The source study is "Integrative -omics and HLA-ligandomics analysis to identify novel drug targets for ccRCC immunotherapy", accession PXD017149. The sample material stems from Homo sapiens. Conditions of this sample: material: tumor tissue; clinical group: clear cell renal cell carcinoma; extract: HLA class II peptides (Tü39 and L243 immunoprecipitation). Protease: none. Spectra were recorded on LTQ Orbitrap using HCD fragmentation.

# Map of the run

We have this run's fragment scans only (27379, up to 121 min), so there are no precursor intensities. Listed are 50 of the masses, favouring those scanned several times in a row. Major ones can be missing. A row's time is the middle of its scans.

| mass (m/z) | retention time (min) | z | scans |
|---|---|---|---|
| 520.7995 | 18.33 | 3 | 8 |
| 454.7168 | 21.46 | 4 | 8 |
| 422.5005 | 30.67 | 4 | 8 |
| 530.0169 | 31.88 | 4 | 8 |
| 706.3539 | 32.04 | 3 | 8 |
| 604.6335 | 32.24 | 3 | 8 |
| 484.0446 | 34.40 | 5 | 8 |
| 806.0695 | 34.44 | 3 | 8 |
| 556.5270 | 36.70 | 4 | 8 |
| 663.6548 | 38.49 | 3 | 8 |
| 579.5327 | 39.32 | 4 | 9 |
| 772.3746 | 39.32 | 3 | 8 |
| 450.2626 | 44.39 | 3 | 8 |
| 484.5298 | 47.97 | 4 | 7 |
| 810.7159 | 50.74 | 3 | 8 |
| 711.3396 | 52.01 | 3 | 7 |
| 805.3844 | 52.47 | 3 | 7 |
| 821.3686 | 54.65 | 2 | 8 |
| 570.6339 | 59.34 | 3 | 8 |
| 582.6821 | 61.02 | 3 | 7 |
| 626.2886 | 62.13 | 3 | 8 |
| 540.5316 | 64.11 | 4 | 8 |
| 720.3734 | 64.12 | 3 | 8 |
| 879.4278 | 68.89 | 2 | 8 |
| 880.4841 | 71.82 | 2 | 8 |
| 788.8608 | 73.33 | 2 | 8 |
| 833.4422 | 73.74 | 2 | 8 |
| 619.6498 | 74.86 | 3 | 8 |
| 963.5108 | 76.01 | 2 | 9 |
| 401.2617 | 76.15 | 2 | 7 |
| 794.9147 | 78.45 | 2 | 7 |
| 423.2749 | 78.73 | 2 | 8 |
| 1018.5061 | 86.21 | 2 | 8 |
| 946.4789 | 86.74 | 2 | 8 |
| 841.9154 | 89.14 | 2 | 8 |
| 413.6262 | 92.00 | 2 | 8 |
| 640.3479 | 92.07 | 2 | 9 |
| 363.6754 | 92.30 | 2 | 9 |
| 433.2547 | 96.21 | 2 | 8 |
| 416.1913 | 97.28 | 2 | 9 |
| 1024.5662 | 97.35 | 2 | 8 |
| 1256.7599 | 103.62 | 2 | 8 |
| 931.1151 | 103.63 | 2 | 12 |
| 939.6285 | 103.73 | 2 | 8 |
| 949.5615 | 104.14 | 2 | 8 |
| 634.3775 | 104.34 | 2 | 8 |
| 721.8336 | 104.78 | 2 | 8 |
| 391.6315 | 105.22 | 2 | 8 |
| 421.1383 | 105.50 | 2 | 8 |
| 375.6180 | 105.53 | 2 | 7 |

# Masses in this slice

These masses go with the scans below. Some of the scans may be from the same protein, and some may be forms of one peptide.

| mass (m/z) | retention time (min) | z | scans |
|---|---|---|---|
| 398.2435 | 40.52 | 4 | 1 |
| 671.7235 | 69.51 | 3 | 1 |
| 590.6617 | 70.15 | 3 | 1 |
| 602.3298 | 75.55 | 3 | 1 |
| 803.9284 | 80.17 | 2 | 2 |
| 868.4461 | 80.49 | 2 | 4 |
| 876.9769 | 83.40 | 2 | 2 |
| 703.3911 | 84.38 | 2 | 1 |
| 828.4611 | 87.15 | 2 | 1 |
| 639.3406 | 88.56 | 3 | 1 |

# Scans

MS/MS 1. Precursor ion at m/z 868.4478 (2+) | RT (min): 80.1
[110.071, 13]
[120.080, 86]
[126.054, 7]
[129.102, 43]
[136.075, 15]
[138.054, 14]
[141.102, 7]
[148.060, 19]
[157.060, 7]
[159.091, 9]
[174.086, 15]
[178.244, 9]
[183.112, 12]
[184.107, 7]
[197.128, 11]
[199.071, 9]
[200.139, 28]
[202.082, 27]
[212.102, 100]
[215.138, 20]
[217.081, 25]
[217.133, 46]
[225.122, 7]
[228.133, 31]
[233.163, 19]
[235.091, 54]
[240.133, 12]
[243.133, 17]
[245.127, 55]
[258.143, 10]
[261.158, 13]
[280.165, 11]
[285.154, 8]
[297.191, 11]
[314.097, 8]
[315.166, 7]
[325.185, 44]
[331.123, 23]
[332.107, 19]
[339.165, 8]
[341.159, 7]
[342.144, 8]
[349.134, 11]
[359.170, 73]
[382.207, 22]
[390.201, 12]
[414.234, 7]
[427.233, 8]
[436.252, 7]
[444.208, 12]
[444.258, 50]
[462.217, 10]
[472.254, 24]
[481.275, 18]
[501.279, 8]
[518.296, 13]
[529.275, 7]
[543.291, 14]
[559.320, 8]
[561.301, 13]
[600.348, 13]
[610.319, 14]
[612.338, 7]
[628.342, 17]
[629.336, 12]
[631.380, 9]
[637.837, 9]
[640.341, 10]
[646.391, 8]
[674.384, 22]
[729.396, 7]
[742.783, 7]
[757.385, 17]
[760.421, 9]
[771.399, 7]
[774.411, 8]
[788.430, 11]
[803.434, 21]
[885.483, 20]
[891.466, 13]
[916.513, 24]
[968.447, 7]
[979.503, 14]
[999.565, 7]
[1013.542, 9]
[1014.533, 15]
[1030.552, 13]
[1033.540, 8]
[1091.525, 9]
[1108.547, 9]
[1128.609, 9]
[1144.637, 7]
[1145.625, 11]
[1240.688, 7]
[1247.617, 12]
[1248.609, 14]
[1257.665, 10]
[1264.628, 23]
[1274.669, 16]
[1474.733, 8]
Call: FPNIGVEKFLELNSE (confident)
Peak identities: y1 148.060, y2 235.091, y3 349.134, y4 462.217, y8 979.503, y9 1108.547, y11 1264.628, b2 245.127, b3 359.170, b4 472.254, b5 529.275, b6 628.342, b7 757.385, b8 885.483, b10 1145.625, b11 1274.669, b11^2 637.837, y2-H2O 217.081, y3-H2O 331.123, y3-NH3 332.107, y4-H2O 444.208, y9-NH3 1091.525, y11-NH3 1247.617, y13-NH3 1474.733, b3-H2O 341.159, b3-NH3 342.144, b9-H2O 1014.533, b10-NH3 1128.609, a2 217.133, a4 444.258, a5 501.279, a6 600.348, int. NS-CO 174.086, int. PN-CO 184.107, int. NI-CO 200.139, int. NS 202.082, int. PN 212.102, int. LE-CO 215.138, int. LE-H2O 225.122, int. NI 228.133, int. FL-CO 233.163, int. EK-H2O 240.133, int. LE 243.133, int. EK 258.143, int. FL 261.158, int. NIG 285.154, int. LNS 315.166, int. PNI 325.185, int. PNIG 382.207, int. FLE 390.201, int. GVEK 414.234, int. PNIGV 481.275, int. EKFL 518.296, int. PNIGVE 610.319, immonium F 120.080

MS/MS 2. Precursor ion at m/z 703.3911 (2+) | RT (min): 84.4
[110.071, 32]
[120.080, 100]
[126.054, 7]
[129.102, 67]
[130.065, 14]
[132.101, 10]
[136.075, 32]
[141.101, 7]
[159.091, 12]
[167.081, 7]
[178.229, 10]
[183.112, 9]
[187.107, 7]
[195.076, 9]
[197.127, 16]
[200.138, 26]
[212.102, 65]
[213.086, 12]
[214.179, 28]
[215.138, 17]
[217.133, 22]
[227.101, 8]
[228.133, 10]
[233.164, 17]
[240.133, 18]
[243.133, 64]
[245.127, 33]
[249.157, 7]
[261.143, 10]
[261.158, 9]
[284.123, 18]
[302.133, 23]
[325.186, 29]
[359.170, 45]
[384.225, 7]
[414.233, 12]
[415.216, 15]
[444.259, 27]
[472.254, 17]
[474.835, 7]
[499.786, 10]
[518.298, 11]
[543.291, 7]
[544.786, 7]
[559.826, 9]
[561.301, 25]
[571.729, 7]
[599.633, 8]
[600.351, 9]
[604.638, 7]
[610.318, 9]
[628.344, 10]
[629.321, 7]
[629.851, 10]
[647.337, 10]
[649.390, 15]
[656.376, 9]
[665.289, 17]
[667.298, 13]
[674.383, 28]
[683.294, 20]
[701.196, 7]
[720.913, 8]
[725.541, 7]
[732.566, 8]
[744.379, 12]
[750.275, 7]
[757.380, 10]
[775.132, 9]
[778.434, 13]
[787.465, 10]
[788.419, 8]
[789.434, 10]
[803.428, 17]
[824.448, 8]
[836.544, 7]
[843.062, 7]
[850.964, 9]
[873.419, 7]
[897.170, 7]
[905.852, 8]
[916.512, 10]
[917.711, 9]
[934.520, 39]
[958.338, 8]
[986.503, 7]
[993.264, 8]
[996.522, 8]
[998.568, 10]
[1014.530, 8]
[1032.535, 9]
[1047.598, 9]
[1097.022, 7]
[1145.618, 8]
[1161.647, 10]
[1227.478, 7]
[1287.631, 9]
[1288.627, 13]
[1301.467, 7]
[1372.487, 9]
Against scan 1, this peptide measures about 330.11 Da lighter. Recurring here: that scan's b2, b3, b4, b6, b7 and b10. Shifted by that mass: scan 1's y4 to 132.101 (y1 here), y8 to 649.390 (y5 here), y9 to 778.434 (y6 here), y11 to 934.520 (y8 here).
Call: FPNIGVEKFLEL (confident)
Peak identities: y1 132.101, y2 261.143, y5 649.390, y6 778.434, y8 934.520, y9 1047.598, y10 1161.647, y11^2 629.851, b2 245.127, b3 359.170, b4 472.254, b6 628.344, b7 757.380, b9 1032.535, b10 1145.618, y2-H2O 243.133, y8-H2O 916.512, b9-H2O 1014.530, b11-NH3^2 629.321, a2 217.133, a4 444.259, a6 600.351, int. PNI 325.186, int. NIGV 384.225, int. GVEK 414.233, int. EKFL 518.298, int. PNIGVE 610.318, immonium F 120.080

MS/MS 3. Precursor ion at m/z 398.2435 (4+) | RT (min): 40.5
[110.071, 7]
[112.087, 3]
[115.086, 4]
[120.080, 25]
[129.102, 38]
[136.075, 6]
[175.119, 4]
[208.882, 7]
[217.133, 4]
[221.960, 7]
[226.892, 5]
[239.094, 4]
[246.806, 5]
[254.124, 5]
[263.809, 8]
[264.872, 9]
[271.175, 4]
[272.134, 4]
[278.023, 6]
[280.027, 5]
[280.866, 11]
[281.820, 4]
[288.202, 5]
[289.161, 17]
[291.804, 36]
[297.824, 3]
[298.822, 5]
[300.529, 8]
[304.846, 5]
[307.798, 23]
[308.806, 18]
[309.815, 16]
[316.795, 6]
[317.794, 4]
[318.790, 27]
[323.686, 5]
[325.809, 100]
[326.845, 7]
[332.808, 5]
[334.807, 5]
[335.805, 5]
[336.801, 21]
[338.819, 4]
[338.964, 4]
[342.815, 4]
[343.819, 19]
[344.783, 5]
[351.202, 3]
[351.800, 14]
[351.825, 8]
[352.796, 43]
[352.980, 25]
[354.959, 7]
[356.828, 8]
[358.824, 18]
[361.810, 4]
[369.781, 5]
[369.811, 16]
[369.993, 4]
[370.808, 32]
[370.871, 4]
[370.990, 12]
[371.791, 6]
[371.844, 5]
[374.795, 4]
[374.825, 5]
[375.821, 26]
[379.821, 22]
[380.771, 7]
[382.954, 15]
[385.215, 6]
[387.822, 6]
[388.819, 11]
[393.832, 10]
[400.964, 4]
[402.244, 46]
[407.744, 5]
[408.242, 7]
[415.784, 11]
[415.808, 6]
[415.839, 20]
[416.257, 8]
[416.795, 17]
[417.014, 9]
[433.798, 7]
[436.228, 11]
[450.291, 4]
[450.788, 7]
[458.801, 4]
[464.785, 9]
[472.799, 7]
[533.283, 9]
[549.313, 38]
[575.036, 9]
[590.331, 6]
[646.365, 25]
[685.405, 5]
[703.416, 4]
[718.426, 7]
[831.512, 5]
Call: KKTTMKIIPFNRL (confident)
Peak identities: y2 288.202, y3 402.244, y4 549.313, y5 646.365, y5^2 323.686, b2^2 129.102, b5 590.331, b6 718.426, b7 831.512, b7^2 416.257, b8^2 472.799, y2-NH3 271.175, y3-NH3 385.215, b6-NH3^2 351.202, b7-NH3^2 407.744, immonium R-NH3 112.087, immonium F 120.080

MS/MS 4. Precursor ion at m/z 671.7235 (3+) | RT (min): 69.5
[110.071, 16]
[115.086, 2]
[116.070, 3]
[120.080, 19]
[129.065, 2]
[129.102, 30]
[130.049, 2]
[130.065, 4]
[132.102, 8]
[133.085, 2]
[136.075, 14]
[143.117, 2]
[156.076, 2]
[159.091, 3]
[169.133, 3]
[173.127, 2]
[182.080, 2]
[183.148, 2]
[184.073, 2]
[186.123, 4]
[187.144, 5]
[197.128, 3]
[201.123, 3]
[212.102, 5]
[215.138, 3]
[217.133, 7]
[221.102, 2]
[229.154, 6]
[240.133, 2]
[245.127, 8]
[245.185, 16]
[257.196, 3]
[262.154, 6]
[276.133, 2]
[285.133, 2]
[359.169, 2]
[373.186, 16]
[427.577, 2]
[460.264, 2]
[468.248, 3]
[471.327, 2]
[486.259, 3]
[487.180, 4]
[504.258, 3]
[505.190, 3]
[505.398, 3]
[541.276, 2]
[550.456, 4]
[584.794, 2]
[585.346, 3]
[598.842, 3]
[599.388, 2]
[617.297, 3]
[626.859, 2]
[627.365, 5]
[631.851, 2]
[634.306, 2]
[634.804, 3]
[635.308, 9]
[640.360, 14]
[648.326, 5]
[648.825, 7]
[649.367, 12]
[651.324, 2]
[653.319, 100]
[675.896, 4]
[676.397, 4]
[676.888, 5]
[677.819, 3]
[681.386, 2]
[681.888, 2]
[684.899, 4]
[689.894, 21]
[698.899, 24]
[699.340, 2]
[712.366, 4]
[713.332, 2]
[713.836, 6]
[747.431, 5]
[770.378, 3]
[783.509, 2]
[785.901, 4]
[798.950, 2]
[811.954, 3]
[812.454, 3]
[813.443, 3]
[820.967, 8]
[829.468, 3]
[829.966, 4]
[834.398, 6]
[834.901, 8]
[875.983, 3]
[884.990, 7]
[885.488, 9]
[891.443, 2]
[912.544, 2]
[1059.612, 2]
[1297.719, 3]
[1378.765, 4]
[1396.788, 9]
Call: KKTLQALEFHTVPFQLL (confident)
Peak identities: y1 132.102, y2 245.185, b2 257.196, b2^2 129.102, b4 471.327, b5 599.388, b7 783.509, b8 912.544, b9 1059.612, b10^2 598.842, b11 1297.719, b11^2 649.367, b12 1396.788, b12^2 698.899, b13^2 747.431, b14^2 820.967, b15^2 884.990, b11-H2O^2 640.360, b12-H2O 1378.765, b12-H2O^2 689.894, b14-H2O^2 811.954, b14-NH3^2 812.454, b15-H2O^2 875.983, int. PFQ 373.186, immonium H 110.071, immonium F 120.080, b15^2 isotope 885.488

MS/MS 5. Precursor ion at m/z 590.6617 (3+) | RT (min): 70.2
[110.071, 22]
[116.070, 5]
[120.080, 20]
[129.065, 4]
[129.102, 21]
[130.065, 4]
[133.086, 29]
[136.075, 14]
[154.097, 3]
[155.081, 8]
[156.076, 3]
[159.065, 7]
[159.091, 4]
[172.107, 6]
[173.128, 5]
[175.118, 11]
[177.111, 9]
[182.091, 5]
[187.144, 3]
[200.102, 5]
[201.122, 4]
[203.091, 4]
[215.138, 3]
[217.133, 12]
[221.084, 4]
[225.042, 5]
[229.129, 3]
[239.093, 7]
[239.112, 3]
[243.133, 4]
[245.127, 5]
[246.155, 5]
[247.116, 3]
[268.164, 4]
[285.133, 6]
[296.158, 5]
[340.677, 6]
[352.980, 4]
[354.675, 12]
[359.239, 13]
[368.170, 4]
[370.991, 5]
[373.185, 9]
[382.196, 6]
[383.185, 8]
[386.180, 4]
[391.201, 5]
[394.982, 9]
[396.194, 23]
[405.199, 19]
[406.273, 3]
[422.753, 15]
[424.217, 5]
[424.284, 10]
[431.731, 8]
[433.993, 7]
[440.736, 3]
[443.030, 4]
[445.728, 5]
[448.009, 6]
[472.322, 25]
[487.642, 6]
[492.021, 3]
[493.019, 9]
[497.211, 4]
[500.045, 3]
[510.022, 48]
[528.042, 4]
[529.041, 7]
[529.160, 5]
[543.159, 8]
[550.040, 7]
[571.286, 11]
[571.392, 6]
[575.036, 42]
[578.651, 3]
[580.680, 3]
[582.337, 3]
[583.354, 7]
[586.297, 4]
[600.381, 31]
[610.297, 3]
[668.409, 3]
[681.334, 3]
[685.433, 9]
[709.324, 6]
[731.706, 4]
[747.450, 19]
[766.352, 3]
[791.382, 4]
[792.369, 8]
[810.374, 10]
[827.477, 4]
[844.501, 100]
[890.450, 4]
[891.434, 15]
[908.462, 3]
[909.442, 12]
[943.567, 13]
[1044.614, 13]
Call: QALEFHTVPFQLLAR (confident)
Peak identities: y1 175.118, y2 246.155, y3 359.239, y4 472.322, y5 600.381, y6 747.450, y7 844.501, y7^2 422.753, y8 943.567, y9 1044.614, b2 200.102, y2-NH3 229.129, y5-NH3 583.354, y7-NH3 827.477, y10-H2O^2 582.337, b2-H2O 182.091, b3-NH3 296.158, b4-H2O 424.217, b5-H2O 571.286, b6-NH3 709.324, b6-H2O^2 354.675, b7-NH3 810.374, b7-H2O^2 405.199, b8-H2O 908.462, b8-NH3 909.442, a2 172.107, int. TV-CO 173.128, int. TV 201.122, int. LE-CO 215.138, int. PF-CO 217.133, int. HT 239.112, int. LE 243.133, int. PF 245.127, int. FH 285.133, int. FHT-H2O 368.170, int. PFQ 373.185, int. FHT 386.180, immonium H 110.071, immonium F 120.080

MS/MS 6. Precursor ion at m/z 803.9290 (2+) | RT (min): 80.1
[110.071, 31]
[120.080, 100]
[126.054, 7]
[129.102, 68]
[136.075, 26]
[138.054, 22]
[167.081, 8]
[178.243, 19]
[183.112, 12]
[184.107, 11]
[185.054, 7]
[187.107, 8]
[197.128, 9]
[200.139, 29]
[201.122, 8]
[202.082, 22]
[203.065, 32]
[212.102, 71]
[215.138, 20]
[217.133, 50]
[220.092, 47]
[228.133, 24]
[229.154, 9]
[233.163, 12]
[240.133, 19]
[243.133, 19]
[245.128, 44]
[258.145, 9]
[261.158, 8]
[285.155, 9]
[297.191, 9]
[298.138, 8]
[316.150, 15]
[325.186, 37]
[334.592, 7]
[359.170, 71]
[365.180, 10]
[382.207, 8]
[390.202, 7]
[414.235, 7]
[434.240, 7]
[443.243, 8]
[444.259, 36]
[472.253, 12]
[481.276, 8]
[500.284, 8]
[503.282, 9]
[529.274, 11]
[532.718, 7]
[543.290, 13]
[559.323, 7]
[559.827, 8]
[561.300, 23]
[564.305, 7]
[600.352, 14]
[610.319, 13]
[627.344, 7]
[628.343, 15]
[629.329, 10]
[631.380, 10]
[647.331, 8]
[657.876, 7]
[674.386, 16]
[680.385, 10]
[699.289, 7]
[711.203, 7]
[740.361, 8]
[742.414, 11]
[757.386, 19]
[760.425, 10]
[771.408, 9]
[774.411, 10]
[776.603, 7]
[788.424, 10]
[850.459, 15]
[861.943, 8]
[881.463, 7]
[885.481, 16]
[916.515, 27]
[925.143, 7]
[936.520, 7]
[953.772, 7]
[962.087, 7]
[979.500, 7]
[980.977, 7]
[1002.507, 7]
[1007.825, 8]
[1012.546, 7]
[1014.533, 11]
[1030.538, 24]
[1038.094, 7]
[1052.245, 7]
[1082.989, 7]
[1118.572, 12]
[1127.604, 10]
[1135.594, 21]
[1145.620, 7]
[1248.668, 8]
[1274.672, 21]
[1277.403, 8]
Against scan 1, this peptide measures about 129.04 Da lighter. The peaks in common include scan 1's b3, b4, b5, b6, b7, b8, b10 and b11. Moved by the same mass: that scan's y3 to 220.092 (y2 here), y8 to 850.459 (y7 here), y9 to 979.500 (y8 here), y11 to 1135.594 (y10 here).
Call: FPNIGVEKFLELNS (confident)
Peak identities: y2 220.092, y7 850.459, y8 979.500, y10 1135.594, y11 1248.668, b2 245.128, b3 359.170, b4 472.253, b5 529.274, b6 628.343, b7 757.386, b8 885.481, b8^2 443.243, b10 1145.620, b11 1274.672, y2-H2O 202.082, y2-NH3 203.065, y3-NH3 316.150, y10-NH3 1118.572, b7-NH3 740.361, b8-H2O^2 434.240, b9-H2O 1014.533, b11-NH3^2 629.329, a2 217.133, a4 444.259, a6 600.352, int. NIG 285.155, int. PNI 325.186, int. PNIG 382.207, int. FLE 390.202, int. GVEK 414.235, int. PNIGV 481.276, int. FLEL 503.282, int. PNIGVE 610.319, immonium F 120.080

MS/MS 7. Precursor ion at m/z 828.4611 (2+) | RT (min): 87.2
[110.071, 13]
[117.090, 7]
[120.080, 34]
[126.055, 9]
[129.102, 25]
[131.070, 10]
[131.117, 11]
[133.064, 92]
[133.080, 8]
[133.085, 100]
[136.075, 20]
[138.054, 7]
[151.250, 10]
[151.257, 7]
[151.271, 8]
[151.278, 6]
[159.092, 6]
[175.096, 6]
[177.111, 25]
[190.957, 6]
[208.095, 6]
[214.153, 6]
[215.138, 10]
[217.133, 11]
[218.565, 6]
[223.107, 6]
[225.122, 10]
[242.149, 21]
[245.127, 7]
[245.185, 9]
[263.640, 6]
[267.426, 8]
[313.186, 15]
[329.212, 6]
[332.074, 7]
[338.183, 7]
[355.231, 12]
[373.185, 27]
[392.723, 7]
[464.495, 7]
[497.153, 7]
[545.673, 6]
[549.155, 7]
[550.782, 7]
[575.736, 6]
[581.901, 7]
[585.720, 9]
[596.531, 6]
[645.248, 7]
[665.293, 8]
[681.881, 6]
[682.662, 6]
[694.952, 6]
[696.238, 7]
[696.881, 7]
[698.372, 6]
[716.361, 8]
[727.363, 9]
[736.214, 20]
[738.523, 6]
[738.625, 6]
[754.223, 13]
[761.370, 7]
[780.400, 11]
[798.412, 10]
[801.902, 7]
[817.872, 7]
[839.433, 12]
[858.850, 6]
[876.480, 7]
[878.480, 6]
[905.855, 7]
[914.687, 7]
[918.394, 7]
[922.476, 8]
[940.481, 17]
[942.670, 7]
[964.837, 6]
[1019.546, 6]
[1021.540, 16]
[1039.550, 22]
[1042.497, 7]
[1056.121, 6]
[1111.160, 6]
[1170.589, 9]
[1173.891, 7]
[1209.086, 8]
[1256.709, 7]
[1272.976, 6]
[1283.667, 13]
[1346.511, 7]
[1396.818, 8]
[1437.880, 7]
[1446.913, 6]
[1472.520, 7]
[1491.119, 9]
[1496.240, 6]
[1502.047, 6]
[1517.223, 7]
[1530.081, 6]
Relative to scan 4, the neutral mass is about 357.24 Da lighter. Recurring here: scan 4's y2. Shifted by that mass: scan 4's b5 to 242.149 (b2 here), b11 to 940.481 (b8 here), b12 to 1039.550 (b9 here).
Call: LQALEFHTVPFQLL (confident)
Peak identities: y2 245.185, b2 242.149, b3 313.186, b7 839.433, b8 940.481, b9 1039.550, b11 1283.667, y3-H2O 355.231, b2-NH3 225.122, b8-H2O 922.476, b9-H2O 1021.540, a2 214.153, immonium H 110.071, immonium F 120.080

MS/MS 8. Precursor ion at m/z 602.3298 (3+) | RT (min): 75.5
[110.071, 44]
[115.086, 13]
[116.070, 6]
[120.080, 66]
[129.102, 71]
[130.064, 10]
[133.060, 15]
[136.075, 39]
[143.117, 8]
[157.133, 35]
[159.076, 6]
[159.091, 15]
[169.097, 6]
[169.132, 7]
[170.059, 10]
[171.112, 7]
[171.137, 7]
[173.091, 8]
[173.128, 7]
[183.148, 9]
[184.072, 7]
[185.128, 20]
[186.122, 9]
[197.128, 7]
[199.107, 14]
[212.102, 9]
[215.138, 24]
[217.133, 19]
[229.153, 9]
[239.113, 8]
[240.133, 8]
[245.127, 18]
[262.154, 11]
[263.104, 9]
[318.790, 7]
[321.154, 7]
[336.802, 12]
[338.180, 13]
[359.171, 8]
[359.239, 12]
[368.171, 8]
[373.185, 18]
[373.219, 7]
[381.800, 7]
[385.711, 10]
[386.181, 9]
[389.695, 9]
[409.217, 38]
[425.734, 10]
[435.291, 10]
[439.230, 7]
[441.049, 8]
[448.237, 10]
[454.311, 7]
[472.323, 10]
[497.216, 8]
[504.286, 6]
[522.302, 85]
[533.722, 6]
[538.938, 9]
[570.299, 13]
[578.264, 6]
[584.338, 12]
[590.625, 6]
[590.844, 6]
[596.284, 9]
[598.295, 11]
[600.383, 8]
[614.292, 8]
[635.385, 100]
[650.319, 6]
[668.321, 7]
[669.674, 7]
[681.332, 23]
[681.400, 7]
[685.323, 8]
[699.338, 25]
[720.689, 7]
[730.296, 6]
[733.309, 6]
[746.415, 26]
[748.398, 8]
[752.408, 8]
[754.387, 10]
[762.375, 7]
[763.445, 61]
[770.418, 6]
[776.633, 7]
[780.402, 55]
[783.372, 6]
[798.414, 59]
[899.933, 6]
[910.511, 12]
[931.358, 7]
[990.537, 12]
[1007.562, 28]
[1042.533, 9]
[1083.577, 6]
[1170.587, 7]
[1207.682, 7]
Call: ALEFHTVPFQLLARY (confident)
Peak identities: y2 338.180, y3 409.217, y4 522.302, y5 635.385, y6 763.445, y7 910.511, y8 1007.562, y8^2 504.286, y10 1207.682, y12^2 746.415, b2 185.128, b5 598.295, b6 699.338, b7 798.414, b8^2 448.237, b9 1042.533, b10 1170.587, y2-NH3 321.154, y8-NH3 990.537, b6-H2O 681.332, b7-H2O 780.402, b8-H2O^2 439.230, a2 157.133, a5 570.299, a7 770.418, int. VP-CO 169.132, int. VP 197.128, int. PF-CO 217.133, int. HT 239.113, int. PF 245.127, int. FHT-H2O 368.171, int. PFQ 373.185, int. FHT 386.181, int. LLAR 454.311, immonium H 110.071, immonium F 120.080, immonium Y 136.075

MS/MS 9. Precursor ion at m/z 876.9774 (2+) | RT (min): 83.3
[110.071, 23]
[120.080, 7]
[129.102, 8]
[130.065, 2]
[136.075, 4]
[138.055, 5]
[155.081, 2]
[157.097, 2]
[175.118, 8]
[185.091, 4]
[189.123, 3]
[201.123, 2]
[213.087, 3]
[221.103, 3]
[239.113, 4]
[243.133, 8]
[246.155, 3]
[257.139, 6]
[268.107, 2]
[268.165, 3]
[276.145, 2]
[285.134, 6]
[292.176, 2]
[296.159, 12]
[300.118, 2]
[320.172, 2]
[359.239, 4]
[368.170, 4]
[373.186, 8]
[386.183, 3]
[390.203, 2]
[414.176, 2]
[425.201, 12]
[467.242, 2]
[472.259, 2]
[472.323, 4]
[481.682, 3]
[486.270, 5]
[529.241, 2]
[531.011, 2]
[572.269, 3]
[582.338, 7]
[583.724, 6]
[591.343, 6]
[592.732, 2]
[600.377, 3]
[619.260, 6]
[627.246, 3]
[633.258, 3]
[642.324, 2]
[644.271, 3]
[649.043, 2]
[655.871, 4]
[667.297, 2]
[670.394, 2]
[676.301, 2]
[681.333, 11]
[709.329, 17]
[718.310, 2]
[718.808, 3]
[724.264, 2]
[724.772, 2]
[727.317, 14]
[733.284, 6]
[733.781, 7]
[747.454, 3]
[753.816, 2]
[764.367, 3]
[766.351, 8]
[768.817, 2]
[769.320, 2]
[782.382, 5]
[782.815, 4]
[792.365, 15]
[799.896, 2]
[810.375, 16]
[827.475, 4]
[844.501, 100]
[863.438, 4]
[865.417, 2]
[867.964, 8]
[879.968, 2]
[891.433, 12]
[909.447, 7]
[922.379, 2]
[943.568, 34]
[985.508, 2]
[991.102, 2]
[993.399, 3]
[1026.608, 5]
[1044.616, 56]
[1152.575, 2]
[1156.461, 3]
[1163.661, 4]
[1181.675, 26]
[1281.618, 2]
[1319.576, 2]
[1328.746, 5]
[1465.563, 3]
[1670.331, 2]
Against scan 5, this peptide measures about 17.02 Da lighter. Recurring here: that scan's y2, y3, y4, y5, y6, y7, y8 and y9.
Call: [-17.0265]-QALEFHTVPFQLLAR (confident)
Peak identities: y1 175.118, y2 246.155, y3 359.239, y4 472.323, y5 600.377, y6 747.454, y7 844.501, y8 943.568, y9 1044.616, y10 1181.675, y10^2 591.343, y11 1328.746, b3 296.159, b4 425.201, b5 572.269, b6 709.329, b7 810.375, b8 909.447, b11 1281.618, y7-NH3 827.475, y9-H2O 1026.608, y10-H2O 1163.661, y10-H2O^2 582.338, y11-H2O^2 655.871, b7-H2O 792.365, b8-H2O 891.433, a2 155.081, a3 268.165, a6 681.333, a7 782.382, p-H2O^2 867.964, int. TV 201.123, int. HT-H2O 221.103, int. HT 239.113, int. LE 243.133, int. FH-CO 257.139, int. FH 285.134, int. FHT-H2O 368.170, int. PFQ 373.186, int. FHT 386.183, int. LEF 390.203, int. EFH 414.176, int. PFQL 486.270, int. PFQLLA 670.394, immonium H 110.071, immonium F 120.080

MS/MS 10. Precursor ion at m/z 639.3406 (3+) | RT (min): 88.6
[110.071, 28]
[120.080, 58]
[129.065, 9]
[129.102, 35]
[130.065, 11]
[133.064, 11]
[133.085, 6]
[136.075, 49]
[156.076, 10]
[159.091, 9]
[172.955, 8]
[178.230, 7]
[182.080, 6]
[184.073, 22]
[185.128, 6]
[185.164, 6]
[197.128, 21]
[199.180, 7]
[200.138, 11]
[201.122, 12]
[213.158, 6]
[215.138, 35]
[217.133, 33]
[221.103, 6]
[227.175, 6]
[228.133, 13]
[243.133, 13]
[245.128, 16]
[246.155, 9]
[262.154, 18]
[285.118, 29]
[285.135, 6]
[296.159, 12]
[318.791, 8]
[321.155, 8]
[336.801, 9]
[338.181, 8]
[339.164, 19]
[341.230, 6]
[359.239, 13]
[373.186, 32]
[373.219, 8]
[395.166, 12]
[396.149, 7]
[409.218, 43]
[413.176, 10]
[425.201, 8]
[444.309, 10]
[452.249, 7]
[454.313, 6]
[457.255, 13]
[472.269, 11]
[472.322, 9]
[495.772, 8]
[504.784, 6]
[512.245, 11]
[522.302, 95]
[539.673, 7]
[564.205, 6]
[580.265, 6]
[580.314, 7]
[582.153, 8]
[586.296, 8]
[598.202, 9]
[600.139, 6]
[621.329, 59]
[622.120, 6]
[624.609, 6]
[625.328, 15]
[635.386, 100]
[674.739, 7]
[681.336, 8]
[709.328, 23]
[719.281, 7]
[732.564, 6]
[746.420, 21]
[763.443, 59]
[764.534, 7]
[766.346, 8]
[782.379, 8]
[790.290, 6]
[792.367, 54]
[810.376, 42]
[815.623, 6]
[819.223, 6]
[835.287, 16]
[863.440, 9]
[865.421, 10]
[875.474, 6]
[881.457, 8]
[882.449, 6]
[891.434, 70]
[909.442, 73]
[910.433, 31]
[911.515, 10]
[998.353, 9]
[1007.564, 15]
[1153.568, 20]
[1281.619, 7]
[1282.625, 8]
Against scan 9, this peptide measures about 163.06 Da heavier. Shared peaks include scan 9's b3, b4, b6, b7, b8 and b11. Moved by the same mass: that scan's y1 to 338.181 (y2 here), y2 to 409.218 (y3 here), y3 to 522.302 (y4 here), y4 to 635.386 (y5 here), y5 to 763.443 (y6 here).
Call: [-17.0265]-QALEFHTVPFQLLARY (confident)
Peak identities: y1 182.080, y2 338.181, y3 409.218, y4 522.302, y5 635.386, y6 763.443, y8 1007.564, b3 296.159, b4 425.201, b6 709.328, b7 810.376, b8 909.442, b10 1153.568, b11 1281.619, y2-NH3 321.155, y8-NH3^2 495.772, b7-H2O 792.367, b8-H2O 891.434, a6 681.336, a7 782.379, int. AL 185.128, int. VP 197.128, int. LL-CO 199.180, int. TV 201.122, int. LE-CO 215.138, int. PF-CO 217.133, int. LL 227.175, int. LE 243.133, int. PF 245.128, int. FH 285.135, int. LAR 341.230, int. PFQ 373.186, int. LLAR 454.313, immonium H 110.071, immonium F 120.080, immonium Y 136.075, b11 isotope 1282.625

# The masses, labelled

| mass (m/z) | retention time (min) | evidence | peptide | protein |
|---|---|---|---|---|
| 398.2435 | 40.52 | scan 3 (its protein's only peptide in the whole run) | KKTTMKIIPFNRL | FGG (rests on one peptide) |
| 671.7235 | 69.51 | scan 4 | KKTLQALEFHTVPFQLL | LGALS3BP |
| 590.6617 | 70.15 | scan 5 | QALEFHTVPFQLLAR | LGALS3BP |
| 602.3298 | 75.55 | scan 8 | ALEFHTVPFQLLARY | LGALS3BP |
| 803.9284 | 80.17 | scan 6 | FPNIGVEKFLELNS | ADAM10 |
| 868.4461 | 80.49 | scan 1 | FPNIGVEKFLELNSE | ADAM10 |
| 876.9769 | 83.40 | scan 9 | [-17.0265]-QALEFHTVPFQLLAR | LGALS3BP |
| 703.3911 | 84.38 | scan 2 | FPNIGVEKFLEL | ADAM10 |
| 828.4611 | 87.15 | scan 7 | LQALEFHTVPFQLL | LGALS3BP |
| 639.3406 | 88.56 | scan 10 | [-17.0265]-QALEFHTVPFQLLARY | LGALS3BP |

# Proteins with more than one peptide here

- Scans 1, 2 and 6: 3 peptides of Disintegrin and metalloproteinase domain-containing protein 10 (ADAM10, O14672). These scans cover residues 292-306 of its 748 residues.
- Scans 4, 5, 7, 8, 9 and 10: 5 peptides of Galectin-3-binding protein (LGALS3BP, Q08380). These scans cover residues 375-394 of its 585 residues.